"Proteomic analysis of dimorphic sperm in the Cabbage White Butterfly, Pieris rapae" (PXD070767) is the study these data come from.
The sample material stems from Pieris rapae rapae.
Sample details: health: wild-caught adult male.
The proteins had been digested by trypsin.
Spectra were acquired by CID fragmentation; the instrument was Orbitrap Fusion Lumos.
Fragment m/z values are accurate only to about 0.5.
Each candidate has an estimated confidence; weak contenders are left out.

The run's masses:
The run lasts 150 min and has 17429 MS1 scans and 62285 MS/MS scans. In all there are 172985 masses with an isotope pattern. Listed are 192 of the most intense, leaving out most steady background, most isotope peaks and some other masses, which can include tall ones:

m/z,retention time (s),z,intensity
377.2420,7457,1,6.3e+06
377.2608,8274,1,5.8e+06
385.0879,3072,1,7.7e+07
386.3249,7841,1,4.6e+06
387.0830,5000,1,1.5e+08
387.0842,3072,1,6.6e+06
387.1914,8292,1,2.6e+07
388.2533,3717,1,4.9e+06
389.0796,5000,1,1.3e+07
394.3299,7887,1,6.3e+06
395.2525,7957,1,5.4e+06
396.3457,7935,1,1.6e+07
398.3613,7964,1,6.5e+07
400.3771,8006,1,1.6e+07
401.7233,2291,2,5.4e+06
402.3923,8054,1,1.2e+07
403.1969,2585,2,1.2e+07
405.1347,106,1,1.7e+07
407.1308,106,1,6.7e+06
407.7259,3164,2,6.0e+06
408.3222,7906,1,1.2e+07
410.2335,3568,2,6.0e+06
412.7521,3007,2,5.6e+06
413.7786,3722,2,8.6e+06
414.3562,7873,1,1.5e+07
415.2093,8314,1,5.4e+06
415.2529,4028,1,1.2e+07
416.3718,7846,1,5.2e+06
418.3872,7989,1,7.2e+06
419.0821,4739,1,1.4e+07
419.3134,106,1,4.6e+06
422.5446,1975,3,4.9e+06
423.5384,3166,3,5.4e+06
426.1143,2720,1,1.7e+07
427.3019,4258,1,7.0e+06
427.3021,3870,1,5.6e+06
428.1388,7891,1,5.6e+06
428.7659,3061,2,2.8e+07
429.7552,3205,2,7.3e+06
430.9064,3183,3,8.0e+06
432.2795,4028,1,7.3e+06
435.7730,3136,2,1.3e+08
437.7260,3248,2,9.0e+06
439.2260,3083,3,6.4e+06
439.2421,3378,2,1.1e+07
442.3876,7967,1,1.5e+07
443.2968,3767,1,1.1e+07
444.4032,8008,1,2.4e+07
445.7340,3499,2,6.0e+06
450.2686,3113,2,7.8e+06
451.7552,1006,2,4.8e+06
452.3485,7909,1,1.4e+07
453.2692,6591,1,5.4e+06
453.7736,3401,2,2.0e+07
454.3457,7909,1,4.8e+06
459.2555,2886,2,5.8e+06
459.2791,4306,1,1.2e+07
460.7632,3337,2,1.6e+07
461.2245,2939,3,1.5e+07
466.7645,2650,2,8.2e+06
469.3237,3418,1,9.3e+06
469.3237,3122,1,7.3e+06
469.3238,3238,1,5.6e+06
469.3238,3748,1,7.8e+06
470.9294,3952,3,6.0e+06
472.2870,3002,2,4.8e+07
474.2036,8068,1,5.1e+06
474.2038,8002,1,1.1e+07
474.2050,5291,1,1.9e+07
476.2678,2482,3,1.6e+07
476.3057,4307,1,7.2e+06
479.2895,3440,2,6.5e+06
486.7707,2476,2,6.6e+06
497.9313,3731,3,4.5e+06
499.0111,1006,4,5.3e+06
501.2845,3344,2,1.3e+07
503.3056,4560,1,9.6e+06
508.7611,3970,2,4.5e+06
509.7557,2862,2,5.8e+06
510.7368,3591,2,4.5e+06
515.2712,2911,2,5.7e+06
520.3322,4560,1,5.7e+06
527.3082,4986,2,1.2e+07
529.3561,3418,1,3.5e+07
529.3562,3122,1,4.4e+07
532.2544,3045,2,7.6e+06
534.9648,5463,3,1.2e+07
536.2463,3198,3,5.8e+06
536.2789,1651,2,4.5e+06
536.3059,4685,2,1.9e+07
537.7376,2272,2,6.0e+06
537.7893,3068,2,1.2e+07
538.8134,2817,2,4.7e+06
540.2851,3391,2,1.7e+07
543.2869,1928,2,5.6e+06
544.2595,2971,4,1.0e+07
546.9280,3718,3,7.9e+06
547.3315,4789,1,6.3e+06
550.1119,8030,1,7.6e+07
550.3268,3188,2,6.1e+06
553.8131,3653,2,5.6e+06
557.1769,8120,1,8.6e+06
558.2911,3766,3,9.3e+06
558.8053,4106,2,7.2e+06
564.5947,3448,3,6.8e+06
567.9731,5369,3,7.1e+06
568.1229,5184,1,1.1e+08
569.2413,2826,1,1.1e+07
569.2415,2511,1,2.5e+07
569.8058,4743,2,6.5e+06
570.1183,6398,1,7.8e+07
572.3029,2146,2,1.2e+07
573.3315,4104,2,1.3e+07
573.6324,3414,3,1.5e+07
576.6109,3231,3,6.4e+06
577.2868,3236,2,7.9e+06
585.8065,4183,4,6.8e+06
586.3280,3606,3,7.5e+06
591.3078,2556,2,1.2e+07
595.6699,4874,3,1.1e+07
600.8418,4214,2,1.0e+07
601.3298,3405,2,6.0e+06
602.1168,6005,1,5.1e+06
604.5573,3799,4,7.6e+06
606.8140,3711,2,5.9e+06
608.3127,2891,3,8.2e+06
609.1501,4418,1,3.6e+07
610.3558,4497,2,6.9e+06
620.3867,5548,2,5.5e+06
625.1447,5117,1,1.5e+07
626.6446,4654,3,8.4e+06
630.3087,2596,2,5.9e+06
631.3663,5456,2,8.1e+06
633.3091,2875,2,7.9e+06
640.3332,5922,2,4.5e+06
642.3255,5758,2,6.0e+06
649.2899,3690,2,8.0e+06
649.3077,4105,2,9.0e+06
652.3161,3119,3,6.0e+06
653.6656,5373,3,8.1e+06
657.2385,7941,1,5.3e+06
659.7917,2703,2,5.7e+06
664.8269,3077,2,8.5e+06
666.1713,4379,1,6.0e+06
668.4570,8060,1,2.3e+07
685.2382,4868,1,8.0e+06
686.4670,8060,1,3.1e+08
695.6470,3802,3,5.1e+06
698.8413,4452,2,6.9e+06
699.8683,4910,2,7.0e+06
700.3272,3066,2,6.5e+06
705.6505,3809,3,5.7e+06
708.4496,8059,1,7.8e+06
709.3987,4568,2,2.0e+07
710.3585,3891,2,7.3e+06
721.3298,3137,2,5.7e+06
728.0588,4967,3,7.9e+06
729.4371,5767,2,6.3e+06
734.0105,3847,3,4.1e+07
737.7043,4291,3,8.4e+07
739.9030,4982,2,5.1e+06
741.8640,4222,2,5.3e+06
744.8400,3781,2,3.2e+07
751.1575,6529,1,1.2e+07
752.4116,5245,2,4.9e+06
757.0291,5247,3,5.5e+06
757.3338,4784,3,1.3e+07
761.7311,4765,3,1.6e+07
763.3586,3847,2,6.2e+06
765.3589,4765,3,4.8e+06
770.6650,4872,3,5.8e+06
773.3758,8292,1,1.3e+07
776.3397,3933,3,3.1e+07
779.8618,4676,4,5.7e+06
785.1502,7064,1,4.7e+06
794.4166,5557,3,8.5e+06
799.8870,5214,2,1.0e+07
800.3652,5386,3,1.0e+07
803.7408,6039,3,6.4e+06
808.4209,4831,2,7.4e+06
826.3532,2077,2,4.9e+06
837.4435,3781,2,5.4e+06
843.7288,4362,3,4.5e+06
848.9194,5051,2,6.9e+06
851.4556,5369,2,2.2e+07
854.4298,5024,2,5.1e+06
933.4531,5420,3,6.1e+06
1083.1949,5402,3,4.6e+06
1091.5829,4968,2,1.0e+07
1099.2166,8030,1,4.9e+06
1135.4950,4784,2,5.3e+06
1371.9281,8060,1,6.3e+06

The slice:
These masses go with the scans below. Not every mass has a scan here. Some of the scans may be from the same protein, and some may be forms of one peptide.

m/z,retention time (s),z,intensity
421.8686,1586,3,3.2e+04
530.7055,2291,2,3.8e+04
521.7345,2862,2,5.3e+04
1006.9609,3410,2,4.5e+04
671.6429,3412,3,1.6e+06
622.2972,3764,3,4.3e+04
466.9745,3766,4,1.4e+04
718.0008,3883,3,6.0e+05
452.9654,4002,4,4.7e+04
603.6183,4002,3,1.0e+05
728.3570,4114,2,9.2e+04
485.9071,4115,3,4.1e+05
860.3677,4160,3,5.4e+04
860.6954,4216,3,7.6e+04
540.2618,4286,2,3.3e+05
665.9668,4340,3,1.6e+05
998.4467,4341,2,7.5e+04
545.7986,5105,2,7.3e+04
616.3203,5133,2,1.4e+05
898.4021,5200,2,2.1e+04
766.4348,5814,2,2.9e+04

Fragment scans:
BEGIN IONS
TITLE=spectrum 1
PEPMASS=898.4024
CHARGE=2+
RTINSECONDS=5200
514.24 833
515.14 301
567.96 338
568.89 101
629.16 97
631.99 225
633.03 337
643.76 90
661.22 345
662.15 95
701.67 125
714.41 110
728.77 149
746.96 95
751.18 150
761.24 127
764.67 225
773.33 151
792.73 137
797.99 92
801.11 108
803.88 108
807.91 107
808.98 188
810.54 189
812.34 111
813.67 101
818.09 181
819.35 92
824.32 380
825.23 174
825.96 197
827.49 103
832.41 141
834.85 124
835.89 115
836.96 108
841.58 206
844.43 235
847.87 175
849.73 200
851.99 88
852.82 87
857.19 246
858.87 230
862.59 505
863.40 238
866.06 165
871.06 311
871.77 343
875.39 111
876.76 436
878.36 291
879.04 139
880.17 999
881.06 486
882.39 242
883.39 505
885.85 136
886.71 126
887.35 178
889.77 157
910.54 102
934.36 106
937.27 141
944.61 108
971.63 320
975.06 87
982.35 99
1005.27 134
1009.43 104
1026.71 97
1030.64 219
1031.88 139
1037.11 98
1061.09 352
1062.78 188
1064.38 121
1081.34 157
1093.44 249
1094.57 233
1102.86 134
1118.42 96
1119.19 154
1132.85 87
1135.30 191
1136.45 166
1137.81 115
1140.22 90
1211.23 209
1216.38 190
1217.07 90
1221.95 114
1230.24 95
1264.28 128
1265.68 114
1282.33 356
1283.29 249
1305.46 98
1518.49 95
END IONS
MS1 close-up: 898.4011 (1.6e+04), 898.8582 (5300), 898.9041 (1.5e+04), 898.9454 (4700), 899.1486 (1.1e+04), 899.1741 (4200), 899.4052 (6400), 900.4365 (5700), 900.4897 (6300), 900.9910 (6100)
Peptide candidates: {"MFDTGYEQYFPIER": "90%"}
Identified fragments: y4 (514.24) | y4 isotope (515.14) | y5 (661.22) | y5 isotope (662.15) | y6 (824.32) | y6 isotope (825.23) | y7-H2O (934.36) | y8-NH3 (1064.38) | y8 (1081.34) | b9 (1135.30) | b9 isotope (1136.45) | b10 (1282.33) | b10 isotope (1283.29)

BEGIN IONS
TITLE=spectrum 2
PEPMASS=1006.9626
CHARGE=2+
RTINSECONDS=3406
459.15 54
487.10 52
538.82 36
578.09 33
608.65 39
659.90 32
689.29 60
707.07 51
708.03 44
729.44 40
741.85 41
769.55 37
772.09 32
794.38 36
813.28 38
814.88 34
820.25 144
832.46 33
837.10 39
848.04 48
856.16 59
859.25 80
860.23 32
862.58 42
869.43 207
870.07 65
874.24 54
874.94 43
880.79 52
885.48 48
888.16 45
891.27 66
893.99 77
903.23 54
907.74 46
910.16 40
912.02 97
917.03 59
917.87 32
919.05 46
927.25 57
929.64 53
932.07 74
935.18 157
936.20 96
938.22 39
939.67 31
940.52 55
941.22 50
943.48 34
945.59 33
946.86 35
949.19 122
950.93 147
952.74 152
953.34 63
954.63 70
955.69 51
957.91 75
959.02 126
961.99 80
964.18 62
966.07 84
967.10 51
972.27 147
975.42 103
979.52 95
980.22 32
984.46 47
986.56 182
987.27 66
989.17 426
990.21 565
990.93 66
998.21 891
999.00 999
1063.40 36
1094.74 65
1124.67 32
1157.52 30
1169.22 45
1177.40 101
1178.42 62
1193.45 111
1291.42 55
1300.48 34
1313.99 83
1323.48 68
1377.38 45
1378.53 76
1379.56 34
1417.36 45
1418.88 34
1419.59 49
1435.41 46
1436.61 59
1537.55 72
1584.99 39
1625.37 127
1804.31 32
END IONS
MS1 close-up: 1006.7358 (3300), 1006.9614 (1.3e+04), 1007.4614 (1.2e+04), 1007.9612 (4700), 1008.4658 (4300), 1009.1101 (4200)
Peptide candidates: {"QFISC[Carbamidomethyl]SINKDIEENC[Carbamidomethyl]R": "99%"}
Identified fragments: b4-NH3 (459.15) | y4 (578.09) | y6 (820.25) | y14^2 (869.43) | y7 (935.18) | y7 isotope (936.20) | precursor-H2O^2 (998.21) | y8 (1063.40) | y9 (1177.40) | y9 isotope (1178.42) | b10 (1193.45) | y12 (1537.55)

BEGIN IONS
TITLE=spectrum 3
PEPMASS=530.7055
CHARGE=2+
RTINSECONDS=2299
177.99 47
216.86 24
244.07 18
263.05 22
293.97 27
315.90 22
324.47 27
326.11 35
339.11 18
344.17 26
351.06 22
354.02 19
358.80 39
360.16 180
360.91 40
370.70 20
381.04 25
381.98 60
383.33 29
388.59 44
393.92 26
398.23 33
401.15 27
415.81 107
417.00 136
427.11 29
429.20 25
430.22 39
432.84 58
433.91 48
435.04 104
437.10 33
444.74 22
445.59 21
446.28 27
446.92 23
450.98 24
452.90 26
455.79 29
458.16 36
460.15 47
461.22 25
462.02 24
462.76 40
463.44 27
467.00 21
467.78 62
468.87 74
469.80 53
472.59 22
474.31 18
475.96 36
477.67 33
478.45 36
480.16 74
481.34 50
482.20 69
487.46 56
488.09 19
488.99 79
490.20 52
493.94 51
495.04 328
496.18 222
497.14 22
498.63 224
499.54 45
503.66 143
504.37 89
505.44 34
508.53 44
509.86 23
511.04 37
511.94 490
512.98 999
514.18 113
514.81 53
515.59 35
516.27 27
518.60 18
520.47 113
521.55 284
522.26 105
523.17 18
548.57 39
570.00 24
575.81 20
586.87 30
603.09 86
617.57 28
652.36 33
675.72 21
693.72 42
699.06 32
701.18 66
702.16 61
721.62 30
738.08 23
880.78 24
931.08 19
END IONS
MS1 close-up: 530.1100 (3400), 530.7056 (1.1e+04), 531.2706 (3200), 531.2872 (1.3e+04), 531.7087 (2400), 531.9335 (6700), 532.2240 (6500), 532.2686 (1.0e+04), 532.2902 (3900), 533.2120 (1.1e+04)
Peptide candidates: {"DENVNEPDE": "90%"}
Identified fragments: y2 (263.05) | y3 (360.16) | b4 (458.16) | y4 (488.99) | precursor-H2O^2 (521.55) | y5 (603.09) | b6 (701.18)

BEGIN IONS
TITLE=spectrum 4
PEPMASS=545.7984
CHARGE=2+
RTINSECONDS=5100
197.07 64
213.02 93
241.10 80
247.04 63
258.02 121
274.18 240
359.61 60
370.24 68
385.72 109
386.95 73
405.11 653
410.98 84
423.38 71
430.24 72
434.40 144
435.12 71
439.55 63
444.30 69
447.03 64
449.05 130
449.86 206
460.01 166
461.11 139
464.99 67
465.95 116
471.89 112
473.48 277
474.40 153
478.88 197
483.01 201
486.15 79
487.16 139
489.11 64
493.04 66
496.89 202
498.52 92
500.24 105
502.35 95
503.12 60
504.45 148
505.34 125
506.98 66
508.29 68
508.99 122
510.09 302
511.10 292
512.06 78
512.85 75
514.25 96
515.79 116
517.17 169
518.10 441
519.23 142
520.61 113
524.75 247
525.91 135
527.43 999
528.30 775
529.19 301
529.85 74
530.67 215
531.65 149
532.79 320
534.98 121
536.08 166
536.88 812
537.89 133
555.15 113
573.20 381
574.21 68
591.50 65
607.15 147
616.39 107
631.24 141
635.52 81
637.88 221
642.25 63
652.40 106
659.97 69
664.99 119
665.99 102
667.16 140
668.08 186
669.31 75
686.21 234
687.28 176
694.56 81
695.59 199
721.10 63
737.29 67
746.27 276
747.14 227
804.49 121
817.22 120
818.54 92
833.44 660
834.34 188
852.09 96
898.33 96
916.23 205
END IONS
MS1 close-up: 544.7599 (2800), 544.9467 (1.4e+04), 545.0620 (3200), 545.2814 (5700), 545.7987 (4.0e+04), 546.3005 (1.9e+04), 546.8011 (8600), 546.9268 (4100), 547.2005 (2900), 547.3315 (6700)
Peptide candidates: {"SGLSDLLMVR": "99%"}
Identified fragments: b3 (258.02) | y2 (274.18) | y3 (405.11) | b5 (460.01) | y4-H2O (500.24) | y9^2 (502.35) | y4 (518.10) | y4 isotope (519.23) | precursor-H2O^2 (536.88) | b6-H2O (555.15) | b6 (573.20) | b6 isotope (574.21) | y5 (631.24) | b7 (686.21) | y6 (746.27) | b8 (817.22) | y7 (833.44) | y7 isotope (834.34) | b9-H2O (898.33) | b9 (916.23)

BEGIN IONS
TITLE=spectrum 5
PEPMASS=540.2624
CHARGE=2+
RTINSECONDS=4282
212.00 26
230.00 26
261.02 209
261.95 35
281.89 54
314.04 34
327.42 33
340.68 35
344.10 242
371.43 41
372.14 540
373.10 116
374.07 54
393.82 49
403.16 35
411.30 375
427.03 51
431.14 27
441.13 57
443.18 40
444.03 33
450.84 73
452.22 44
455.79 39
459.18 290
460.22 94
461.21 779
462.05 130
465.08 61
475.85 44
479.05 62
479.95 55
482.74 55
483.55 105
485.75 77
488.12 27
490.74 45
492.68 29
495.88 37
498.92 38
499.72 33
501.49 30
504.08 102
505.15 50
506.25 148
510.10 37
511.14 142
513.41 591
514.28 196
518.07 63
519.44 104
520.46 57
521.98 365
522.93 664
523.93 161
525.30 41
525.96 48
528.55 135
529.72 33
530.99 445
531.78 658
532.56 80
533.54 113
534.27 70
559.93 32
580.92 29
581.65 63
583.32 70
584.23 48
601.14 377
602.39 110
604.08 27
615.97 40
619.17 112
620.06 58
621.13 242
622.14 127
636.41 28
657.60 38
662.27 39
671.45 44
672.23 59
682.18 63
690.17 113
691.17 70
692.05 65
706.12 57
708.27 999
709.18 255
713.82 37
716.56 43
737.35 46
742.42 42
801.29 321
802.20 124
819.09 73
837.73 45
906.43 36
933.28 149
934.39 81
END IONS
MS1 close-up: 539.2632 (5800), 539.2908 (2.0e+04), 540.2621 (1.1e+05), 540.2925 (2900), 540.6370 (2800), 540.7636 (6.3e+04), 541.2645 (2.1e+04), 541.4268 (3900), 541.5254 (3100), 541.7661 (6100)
Peptide candidates: {"[Gln->pyro-Glu]-QFISC[Carbamidomethyl]SINK": "99%"}
Identified fragments: y2 (261.02) | a3 (344.10) | b3 (372.14) | b3 isotope (373.10) | y7^2 (411.30) | b4-H2O (441.13) | y4-H2O (443.18) | b4 (459.18) | b4 isotope (460.22) | y4 (461.21) | y4 isotope (462.05) | precursor-H2O^2 (530.99) | b5-H2O (601.14) | b5 (619.17) | b5 isotope (620.06) | y5 (621.13) | y5 isotope (622.14) | y6 (708.27) | y6 isotope (709.18) | b7-H2O (801.29) | b7-H2O isotope (802.20) | b8 (933.28) | b8 isotope (934.39)

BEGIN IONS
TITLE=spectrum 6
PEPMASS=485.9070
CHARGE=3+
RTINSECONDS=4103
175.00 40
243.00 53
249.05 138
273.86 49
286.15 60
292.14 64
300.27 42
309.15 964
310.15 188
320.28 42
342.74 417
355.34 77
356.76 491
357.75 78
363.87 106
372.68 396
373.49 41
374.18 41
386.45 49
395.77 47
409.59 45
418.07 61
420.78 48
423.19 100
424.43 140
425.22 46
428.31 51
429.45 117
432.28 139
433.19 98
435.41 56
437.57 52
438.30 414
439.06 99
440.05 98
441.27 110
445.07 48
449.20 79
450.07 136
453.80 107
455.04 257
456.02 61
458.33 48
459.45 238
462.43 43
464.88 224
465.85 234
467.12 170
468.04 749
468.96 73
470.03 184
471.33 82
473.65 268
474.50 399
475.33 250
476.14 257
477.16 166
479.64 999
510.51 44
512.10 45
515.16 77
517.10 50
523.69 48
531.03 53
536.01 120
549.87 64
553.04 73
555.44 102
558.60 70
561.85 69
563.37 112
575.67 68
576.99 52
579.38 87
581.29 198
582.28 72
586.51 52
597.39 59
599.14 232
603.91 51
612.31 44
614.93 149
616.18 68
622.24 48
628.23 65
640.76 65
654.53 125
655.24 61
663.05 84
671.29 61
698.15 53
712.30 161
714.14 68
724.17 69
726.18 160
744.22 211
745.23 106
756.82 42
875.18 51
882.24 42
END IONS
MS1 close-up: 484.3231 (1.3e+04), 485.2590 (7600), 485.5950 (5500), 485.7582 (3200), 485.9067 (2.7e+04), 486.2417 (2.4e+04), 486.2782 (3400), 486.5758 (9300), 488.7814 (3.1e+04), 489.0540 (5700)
Peptide candidates: {"C[Carbamidomethyl]HGPFLYTSVFK": "98%"}
Identified fragments: b6^2 (356.76) | y6^2 (372.68) | y7^2 or b7-H2O^2 (429.45) | b7^2 (438.30) | y5-H2O (563.37) | y5 (581.29) | y5 isotope (582.28) | b5 (599.14) | b6 (712.30) | y6 (744.22) | y6 isotope (745.23)

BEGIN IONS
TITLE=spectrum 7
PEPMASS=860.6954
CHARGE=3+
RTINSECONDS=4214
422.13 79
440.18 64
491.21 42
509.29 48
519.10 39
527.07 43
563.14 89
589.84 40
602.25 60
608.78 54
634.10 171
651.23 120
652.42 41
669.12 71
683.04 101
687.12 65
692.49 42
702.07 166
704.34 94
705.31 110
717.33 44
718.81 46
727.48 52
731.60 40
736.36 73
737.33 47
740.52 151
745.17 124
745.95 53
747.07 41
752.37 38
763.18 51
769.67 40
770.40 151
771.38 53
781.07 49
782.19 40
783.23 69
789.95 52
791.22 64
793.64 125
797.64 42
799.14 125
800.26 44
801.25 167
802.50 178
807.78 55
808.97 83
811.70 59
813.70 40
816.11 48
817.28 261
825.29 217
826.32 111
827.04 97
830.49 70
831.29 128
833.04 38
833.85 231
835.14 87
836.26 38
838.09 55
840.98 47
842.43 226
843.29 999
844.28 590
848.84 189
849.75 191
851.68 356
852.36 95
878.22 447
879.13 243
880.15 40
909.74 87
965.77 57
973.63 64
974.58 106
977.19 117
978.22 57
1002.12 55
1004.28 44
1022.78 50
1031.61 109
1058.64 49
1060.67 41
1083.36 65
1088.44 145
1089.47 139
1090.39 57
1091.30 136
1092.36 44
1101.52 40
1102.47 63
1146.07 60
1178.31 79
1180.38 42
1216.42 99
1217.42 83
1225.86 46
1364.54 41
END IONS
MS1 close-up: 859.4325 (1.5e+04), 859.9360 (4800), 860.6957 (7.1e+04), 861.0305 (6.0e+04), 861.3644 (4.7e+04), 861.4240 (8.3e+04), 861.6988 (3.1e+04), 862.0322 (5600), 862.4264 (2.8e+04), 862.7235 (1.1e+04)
Peptide candidates: {"TGITHEEFSVDWSNVDEDNDDR": "99%"}
Identified fragments: y4 (519.10) | b11^2 (608.78) | y5 (634.10) | y11^2 (683.04) | b12^2 (702.07) | y12^2 (740.52) | b13^2 or y6-H2O (745.17) | y6 (763.18) | y19^3 (770.40) | b14^2 (802.50) | y21^3 (827.04) | b15-H2O^2 or b15-NH3^2 (843.29) | b15^2 (851.68) | y7 (878.22) | y7 isotope (879.13) | b16^2 (909.74) | y8 (977.19) | y8 isotope (978.22) | b18^2 (1031.61) | b19^2 (1088.44) | y9 (1091.30) | y9 isotope (1092.36) | b10 (1101.52) | y10 (1178.31) | b11 (1216.42) | b11 isotope (1217.42) | y11 (1364.54)

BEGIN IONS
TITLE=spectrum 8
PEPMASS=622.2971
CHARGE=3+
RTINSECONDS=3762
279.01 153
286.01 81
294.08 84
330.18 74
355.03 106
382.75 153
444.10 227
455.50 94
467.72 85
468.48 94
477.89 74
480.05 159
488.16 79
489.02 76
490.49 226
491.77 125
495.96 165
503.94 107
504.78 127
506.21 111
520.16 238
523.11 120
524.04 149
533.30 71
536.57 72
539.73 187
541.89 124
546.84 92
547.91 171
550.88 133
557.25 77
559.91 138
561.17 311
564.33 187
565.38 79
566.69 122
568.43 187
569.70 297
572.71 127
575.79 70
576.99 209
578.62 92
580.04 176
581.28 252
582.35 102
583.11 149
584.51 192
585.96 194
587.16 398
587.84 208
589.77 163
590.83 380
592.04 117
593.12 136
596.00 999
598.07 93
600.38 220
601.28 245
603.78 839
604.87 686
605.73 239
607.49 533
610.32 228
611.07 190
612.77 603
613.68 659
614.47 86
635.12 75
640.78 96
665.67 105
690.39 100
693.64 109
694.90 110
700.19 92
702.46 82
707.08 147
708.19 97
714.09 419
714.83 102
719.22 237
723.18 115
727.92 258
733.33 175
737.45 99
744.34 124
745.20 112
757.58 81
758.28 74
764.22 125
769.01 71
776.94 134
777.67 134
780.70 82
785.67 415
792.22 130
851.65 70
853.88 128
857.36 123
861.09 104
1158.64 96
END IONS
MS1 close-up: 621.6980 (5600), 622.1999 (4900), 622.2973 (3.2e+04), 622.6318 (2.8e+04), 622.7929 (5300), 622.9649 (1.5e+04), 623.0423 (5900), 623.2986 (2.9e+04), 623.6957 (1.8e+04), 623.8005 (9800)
Against scan 6, the neutral mass is about 409.17 Da heavier. Recurring here: that scan's y5 and y6. Shifted by that mass, divided by the ion's charge: that scan's b6^2 to 561.17 (b9^2 here).
Peptide candidates: {"[Carbamidomethyl]-THNC[Carbamidomethyl]HGPFLYTSVFK": "85%"}
Identified fragments: y2 (294.08) | b6^2 (382.75) | b8^2 (504.78) | b9^2 (561.17) | y10^2 (580.04) | y5 (581.28) | y5 isotope (582.35) | b11^2 (693.64) | y6 (744.34) | b6 (764.22) | y13^2 (785.67) | y14^2 (853.88) | y7 (857.36) | y10 (1158.64)

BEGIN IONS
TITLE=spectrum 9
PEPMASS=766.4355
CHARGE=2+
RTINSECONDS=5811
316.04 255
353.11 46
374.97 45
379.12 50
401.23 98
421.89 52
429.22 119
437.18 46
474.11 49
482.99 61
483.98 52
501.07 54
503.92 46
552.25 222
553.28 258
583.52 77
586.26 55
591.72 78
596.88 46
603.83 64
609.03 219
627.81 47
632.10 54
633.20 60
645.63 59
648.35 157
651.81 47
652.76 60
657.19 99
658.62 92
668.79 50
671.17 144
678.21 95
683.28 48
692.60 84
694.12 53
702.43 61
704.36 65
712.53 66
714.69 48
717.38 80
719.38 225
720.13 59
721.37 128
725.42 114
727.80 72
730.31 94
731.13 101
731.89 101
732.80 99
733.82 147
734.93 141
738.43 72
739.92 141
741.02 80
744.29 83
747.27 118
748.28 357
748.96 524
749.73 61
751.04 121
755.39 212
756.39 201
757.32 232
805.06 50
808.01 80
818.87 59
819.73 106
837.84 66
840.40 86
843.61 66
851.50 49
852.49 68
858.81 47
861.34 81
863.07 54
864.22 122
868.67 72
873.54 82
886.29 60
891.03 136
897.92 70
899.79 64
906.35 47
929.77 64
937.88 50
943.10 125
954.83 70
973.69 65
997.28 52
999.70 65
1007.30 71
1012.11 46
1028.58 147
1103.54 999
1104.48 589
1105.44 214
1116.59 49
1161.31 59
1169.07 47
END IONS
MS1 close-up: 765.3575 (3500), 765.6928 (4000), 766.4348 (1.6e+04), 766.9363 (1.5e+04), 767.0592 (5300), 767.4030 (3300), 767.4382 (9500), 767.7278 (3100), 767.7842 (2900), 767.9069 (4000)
Peptide candidates: {"LMALPGSYIGQLLR": "90%"}
Identified fragments: b3 (316.04) | y3 (401.23) | b4 (429.22) | y10^2 (552.25) | y5 (586.26) | y11^2 (609.03) | precursor-H2O^2 (757.32) | y10 (1103.54) | y10 isotope (1104.48)

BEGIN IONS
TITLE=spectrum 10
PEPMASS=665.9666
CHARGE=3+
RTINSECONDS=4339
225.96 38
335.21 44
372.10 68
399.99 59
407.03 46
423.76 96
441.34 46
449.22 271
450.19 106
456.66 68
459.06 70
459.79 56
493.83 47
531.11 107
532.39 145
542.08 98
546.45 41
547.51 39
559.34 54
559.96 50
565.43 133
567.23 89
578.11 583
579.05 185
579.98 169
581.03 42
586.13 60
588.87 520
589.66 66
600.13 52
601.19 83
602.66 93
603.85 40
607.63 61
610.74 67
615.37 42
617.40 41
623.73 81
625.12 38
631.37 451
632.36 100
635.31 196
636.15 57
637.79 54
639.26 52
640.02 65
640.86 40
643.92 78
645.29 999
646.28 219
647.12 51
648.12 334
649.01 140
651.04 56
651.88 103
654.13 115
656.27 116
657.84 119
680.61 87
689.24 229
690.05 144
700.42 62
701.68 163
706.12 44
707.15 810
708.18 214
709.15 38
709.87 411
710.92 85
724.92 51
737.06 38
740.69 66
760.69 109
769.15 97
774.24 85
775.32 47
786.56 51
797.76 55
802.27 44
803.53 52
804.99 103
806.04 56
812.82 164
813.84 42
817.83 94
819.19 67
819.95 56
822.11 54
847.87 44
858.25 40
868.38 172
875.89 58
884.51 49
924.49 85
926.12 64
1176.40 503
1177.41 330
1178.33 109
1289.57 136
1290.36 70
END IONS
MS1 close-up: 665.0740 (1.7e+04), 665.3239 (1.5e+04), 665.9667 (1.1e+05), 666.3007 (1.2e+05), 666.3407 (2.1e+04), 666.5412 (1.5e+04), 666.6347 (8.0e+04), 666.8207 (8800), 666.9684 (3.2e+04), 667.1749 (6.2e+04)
Peptide candidates: {"[Gln->pyro-Glu]-QFISC[Carbamidomethyl]SINKDIEENC[Carbamidomethyl]R": "99%"}
Identified fragments: b3 (372.10) | y3 (449.22) | y3 isotope (450.19) | b4 (459.06) | b9^2 (531.11) | y8^2 (532.39) | y4 (578.11) | y4 isotope (579.05) | b10^2 (588.87) | b5-H2O (601.19) | b11^2 (645.29) | b6 (706.12) | y5 (707.15) | y5 isotope (708.18) | b12^2 (709.87) | y12^2 (769.15) | b13^2 (774.24) | y13^2 (812.82) | b7 (819.19) | b10 (1176.40) | b11 (1289.57)

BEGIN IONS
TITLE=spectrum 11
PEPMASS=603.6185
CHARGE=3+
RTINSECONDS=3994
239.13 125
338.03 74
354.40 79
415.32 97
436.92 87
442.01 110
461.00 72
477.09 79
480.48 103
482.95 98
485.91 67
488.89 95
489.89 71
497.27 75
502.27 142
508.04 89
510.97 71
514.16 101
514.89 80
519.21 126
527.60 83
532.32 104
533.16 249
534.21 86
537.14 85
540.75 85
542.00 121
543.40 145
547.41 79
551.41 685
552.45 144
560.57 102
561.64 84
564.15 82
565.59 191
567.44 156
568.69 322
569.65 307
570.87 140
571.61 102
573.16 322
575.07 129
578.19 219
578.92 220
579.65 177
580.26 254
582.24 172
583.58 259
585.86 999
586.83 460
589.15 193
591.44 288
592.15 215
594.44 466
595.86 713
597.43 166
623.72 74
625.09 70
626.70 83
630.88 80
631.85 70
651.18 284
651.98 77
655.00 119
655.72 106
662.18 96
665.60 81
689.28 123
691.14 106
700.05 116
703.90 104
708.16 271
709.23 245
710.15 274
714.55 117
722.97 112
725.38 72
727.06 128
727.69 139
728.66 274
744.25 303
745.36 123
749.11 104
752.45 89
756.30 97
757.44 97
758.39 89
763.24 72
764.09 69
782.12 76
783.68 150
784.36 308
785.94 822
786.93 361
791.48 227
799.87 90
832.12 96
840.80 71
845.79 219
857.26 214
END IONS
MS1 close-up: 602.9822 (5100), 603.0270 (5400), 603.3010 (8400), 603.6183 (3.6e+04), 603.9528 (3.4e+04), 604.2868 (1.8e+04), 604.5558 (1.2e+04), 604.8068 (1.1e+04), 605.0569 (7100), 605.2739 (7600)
Relative to scan 8, the neutral mass is about 56.04 Da lighter. The peaks in common include scan 8's y6, y7 and y13^2. Moved by the same mass, divided by the ion's charge: scan 8's b6 to 708.16, b9^2 to 533.16.
Peptide candidates: {"THN[Deamidated]C[Carbamidomethyl]HGPFLYTSVFK": "98%"}
Identified fragments: b2 (239.13) | b4 (514.16) | b9^2 (533.16) | y9^2 (551.41) | b5 (651.18) | b5 isotope (651.98) | b6 (708.16) | y6 (744.25) | y6 isotope (745.36) | y13^2 (785.94) | y7 (857.26)

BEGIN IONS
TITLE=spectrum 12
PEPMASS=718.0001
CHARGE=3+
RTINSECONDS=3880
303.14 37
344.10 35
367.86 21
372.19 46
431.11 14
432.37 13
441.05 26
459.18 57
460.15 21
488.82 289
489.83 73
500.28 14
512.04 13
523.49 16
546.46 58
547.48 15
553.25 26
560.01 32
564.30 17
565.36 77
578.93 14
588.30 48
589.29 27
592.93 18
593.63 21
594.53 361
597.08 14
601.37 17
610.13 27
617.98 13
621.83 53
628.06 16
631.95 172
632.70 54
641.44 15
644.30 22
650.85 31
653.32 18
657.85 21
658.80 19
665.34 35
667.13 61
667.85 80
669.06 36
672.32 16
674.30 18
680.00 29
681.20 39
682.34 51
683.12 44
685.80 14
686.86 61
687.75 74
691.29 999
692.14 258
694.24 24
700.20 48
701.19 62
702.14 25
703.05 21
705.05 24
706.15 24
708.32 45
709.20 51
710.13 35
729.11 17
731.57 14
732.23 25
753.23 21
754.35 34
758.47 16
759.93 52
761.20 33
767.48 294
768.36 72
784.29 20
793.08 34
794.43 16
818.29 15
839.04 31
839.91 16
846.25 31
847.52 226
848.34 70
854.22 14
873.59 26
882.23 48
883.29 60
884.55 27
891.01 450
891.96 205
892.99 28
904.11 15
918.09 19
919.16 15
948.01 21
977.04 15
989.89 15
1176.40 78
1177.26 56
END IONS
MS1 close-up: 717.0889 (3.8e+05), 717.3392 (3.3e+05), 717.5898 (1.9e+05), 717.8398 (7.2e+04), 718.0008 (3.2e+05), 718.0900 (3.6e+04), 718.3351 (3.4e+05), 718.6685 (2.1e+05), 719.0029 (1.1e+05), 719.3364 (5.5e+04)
Compared with scan 10, the neutral mass is about 156.10 Da heavier. Shared peaks include scan 10's b3, b4, b6 and b10. Shifted by that mass, divided by the ion's charge: that scan's y12^2 to 847.52 (y13^2 here), y13^2 to 891.01 (y14^2 here).
Peptide candidates: {"[Gln->pyro-Glu]-QFISC[Carbamidomethyl]SINKDIEENC[Carbamidomethyl]RR": "99%"}
Identified fragments: b3 (372.19) | b4 (459.18) | b4 isotope (460.15) | y7^2 (488.82) | y14^3 (594.53) | y15^3 (631.95) | b6 (706.15) | y12^2 (767.48) | y13^2 (847.52) | y14^2 (891.01) | b10 (1176.40) | b10 isotope (1177.26)

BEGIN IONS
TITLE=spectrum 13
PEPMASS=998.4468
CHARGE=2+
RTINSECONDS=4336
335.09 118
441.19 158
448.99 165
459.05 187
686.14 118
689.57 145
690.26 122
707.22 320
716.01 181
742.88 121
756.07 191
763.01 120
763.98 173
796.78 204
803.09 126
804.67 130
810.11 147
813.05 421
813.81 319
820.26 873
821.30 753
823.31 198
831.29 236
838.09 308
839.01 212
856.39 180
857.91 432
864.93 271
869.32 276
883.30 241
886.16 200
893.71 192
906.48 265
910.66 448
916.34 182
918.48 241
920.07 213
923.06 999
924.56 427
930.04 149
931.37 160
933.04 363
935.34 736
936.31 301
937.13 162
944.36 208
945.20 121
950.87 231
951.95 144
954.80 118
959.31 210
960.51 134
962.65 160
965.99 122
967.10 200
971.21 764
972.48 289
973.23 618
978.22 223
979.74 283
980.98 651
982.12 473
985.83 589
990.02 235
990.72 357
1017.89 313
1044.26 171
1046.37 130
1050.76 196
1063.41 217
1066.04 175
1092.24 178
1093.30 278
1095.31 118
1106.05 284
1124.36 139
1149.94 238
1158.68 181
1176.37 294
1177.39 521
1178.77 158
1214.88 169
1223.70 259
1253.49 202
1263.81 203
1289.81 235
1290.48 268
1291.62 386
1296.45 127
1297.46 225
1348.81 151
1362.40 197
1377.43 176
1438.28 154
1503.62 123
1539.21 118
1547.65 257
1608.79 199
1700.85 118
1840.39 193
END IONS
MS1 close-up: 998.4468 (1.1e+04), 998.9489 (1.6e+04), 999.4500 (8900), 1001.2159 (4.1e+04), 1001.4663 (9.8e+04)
Same neutral mass as scan 10, in a different charge state and at about the same time. Recurring here: scan 10's b4, b10, y3, y5 and y13^2.
Peptide candidates: {"[Gln->pyro-Glu]-QFISC[Carbamidomethyl]SINKDIEENC[Carbamidomethyl]R": "99%"}
Identified fragments: y2 (335.09) | b4-H2O (441.19) | y3 (448.99) | b4 (459.05) | y5 (707.22) | y13^2 (813.05) | y6 (820.26) | y14^2 (869.32) | b8-NH3 (916.34) | y7 (935.34) | y7 isotope (936.31) | y8-NH3 (1046.37) | y8 (1063.41) | b10 (1176.37) | y9 (1177.39) | y10 (1290.48) | y11 (1377.43) | b13 (1547.65)

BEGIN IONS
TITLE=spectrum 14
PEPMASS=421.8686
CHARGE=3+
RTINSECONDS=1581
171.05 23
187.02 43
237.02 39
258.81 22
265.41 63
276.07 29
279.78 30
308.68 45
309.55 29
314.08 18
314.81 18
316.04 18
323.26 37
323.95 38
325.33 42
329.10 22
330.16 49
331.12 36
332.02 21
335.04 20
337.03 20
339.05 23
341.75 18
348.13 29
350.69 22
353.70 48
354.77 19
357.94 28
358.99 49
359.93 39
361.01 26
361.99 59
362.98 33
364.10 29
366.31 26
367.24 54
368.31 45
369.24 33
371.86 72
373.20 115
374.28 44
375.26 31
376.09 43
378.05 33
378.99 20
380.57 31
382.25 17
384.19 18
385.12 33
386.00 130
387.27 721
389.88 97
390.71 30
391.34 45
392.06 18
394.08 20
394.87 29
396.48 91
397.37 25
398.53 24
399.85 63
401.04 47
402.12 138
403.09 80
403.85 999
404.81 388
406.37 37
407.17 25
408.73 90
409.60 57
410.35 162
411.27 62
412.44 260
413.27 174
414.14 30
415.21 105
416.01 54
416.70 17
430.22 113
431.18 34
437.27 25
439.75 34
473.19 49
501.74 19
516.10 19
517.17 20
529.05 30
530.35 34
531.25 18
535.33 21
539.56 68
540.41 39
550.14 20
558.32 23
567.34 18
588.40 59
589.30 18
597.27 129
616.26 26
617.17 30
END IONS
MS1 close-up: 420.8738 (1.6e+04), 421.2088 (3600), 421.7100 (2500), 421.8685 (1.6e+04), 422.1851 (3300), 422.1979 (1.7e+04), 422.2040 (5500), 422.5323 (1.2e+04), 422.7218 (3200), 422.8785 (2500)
Peptide candidates: unassigned

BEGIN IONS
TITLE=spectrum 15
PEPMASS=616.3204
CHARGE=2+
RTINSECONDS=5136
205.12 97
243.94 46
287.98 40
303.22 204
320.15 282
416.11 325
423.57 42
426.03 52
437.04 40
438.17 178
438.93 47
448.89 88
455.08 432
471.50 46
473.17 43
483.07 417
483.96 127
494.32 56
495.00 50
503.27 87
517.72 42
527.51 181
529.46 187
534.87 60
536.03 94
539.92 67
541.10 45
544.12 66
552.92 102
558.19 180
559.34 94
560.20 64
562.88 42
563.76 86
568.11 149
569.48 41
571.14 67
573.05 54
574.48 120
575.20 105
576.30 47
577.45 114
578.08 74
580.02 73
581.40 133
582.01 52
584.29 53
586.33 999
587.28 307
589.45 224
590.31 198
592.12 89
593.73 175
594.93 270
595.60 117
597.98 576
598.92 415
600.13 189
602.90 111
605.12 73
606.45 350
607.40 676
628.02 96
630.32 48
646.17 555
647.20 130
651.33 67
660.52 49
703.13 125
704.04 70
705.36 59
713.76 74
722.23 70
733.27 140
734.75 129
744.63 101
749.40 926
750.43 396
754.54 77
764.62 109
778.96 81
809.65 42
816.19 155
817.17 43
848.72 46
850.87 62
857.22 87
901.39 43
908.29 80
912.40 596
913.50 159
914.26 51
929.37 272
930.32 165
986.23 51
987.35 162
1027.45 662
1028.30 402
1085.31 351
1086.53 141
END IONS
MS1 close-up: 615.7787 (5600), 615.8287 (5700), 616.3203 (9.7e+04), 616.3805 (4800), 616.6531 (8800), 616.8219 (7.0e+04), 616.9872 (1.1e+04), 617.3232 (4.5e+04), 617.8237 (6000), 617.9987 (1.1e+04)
Peptide candidates: {"GFDYYGILGVK": "99%"}
Identified fragments: b2 (205.12) | y3 (303.22) | b3 (320.15) | y4 (416.11) | a4 (455.08) | b4 (483.07) | b4 isotope (483.96) | y5 (529.46) | y6 (586.33) | y6 isotope (587.28) | precursor-H2O^2 (607.40) | b5-H2O (628.02) | b5 (646.17) | b5 isotope (647.20) | b6 (703.13) | b6 isotope (704.04) | y7 (749.40) | y7 isotope (750.43) | b7 (816.19) | b7 isotope (817.17) | a8 (901.39) | y8 (912.40) | y8 isotope (913.50) | b8 (929.37) | b8 isotope (930.32) | y9 (1027.45) | y9 isotope (1028.30) | b10 (1085.31)

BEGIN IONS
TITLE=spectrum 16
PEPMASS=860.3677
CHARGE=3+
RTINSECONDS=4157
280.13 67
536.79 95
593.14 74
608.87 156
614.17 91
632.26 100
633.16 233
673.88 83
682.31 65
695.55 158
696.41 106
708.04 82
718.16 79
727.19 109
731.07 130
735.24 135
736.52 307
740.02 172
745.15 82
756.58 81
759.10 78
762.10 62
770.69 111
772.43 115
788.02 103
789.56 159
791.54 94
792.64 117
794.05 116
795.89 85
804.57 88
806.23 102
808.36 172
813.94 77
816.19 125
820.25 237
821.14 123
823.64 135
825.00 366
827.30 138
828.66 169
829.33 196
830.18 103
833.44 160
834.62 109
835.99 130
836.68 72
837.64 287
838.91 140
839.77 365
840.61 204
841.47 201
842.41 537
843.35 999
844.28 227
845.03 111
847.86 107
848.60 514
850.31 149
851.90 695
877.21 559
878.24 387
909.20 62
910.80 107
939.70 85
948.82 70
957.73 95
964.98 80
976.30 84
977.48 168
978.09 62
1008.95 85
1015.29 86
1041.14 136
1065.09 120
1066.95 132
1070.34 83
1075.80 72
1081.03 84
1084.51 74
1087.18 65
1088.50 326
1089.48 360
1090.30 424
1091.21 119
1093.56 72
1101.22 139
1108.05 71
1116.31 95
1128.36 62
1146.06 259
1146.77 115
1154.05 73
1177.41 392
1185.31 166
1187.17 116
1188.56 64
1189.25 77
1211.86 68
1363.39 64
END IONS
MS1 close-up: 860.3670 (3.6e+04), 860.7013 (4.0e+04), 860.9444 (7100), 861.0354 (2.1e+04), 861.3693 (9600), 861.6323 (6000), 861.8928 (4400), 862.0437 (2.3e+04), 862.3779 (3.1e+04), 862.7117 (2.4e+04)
Peptide candidates: {"TGITHEEFSVDWSNVDEDNDNR": "99%"}
Identified fragments: b11^2 (608.87) | y5 (633.16) | y11^2 (682.31) | y18^3 or b13-H2O^2 (736.52) | y12^2 (740.02) | b13^2 or y6-NH3 (745.15) | y6 (762.10) | y13^2 (789.56) | b15^2 (851.90) | y7 (877.21) | y7 isotope (878.24) | b16^2 (909.20) | b17-H2O^2 (964.98) | y8 (976.30) | b19^2 (1088.50) | y9 (1090.30) | y9 isotope (1091.21) | y10 (1177.41) | y11 (1363.39)

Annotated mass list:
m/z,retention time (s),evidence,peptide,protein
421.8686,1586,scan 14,unknown,-
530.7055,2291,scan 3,DENVNEPDE,"Seminal fluid protein, trypsin-like serine protease domain (A0A220K8M8)"
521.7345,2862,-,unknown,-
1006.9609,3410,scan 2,QFISC[Carbamidomethyl]SINKDIEENC[Carbamidomethyl]R,"Seminal fluid protein, trypsin-like serine protease domain (A0A220K8M8)"
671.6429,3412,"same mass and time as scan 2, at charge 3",QFISC[Carbamidomethyl]SINKDIEENC[Carbamidomethyl]R,"Seminal fluid protein, trypsin-like serine protease domain (A0A220K8M8)"
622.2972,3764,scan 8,[Carbamidomethyl]-THNC[Carbamidomethyl]HGPFLYTSVFK,"Seminal fluid protein, trypsin-like serine protease domain (A0A220K8M8)"
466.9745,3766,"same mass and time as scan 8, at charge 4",[Carbamidomethyl]-THNC[Carbamidomethyl]HGPFLYTSVFK,"Seminal fluid protein, trypsin-like serine protease domain (A0A220K8M8)"
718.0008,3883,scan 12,[Gln->pyro-Glu]-QFISC[Carbamidomethyl]SINKDIEENC[Carbamidomethyl]RR,"Seminal fluid protein, trypsin-like serine protease domain (A0A220K8M8)"
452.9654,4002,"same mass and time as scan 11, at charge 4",THN[Deamidated]C[Carbamidomethyl]HGPFLYTSVFK,"Seminal fluid protein, trypsin-like serine protease domain (A0A220K8M8)"
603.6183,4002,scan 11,THN[Deamidated]C[Carbamidomethyl]HGPFLYTSVFK,"Seminal fluid protein, trypsin-like serine protease domain (A0A220K8M8)"
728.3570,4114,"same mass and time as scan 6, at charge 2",C[Carbamidomethyl]HGPFLYTSVFK,"Seminal fluid protein, trypsin-like serine protease domain (A0A220K8M8)"
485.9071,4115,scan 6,C[Carbamidomethyl]HGPFLYTSVFK,"Seminal fluid protein, trypsin-like serine protease domain (A0A220K8M8)"
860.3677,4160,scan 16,TGITHEEFSVDWSNVDEDNDNR,"Seminal fluid protein, trypsin-like serine protease domain (A0A220K8M8)"
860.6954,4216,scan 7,TGITHEEFSVDWSNVDEDNDDR,"Seminal fluid protein, trypsin-like serine protease domain (A0A220K8M8) (or a close relative)"
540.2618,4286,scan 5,[Gln->pyro-Glu]-QFISC[Carbamidomethyl]SINK,"Seminal fluid protein, trypsin-like serine protease domain (A0A220K8M8)"
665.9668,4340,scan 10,[Gln->pyro-Glu]-QFISC[Carbamidomethyl]SINKDIEENC[Carbamidomethyl]R,"Seminal fluid protein, trypsin-like serine protease domain (A0A220K8M8)"
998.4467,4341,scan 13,[Gln->pyro-Glu]-QFISC[Carbamidomethyl]SINKDIEENC[Carbamidomethyl]R,"Seminal fluid protein, trypsin-like serine protease domain (A0A220K8M8)"
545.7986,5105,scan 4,SGLSDLLMVR,J domain-containing protein (A0A9P0XAM6)
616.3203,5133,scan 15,GFDYYGILGVK,J domain-containing protein (A0A9P0XAM6)
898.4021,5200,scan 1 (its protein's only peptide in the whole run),MFDTGYEQYFPIER,Peptidase S1 domain-containing protein (A0A9P0SNB9) (rests on one peptide)
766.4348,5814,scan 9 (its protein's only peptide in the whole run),LMALPGSYIGQLLR,OCIA domain-containing protein (A0A9P0XJQ3) (rests on one peptide)

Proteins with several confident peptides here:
- Scans 2, 3, 5, 6, 7, 8, 10, 11, 12, 13 and 16: 8 peptides of Seminal fluid protein, trypsin-like serine protease domain (A0A220K8M8, Pieris rapae). These scans cover residues 377-391, 394-410, 414-435 and 530-538 of its 538 residues. 1 of the peptides could also come from a close relative.
- Scans 4 and 15: 2 peptides of J domain-containing protein (PIBRA_LOCUS4961, A0A9P0XAM6, Pieris brassicae). These scans cover residues 2-12 and 223-232 of its 339 residues.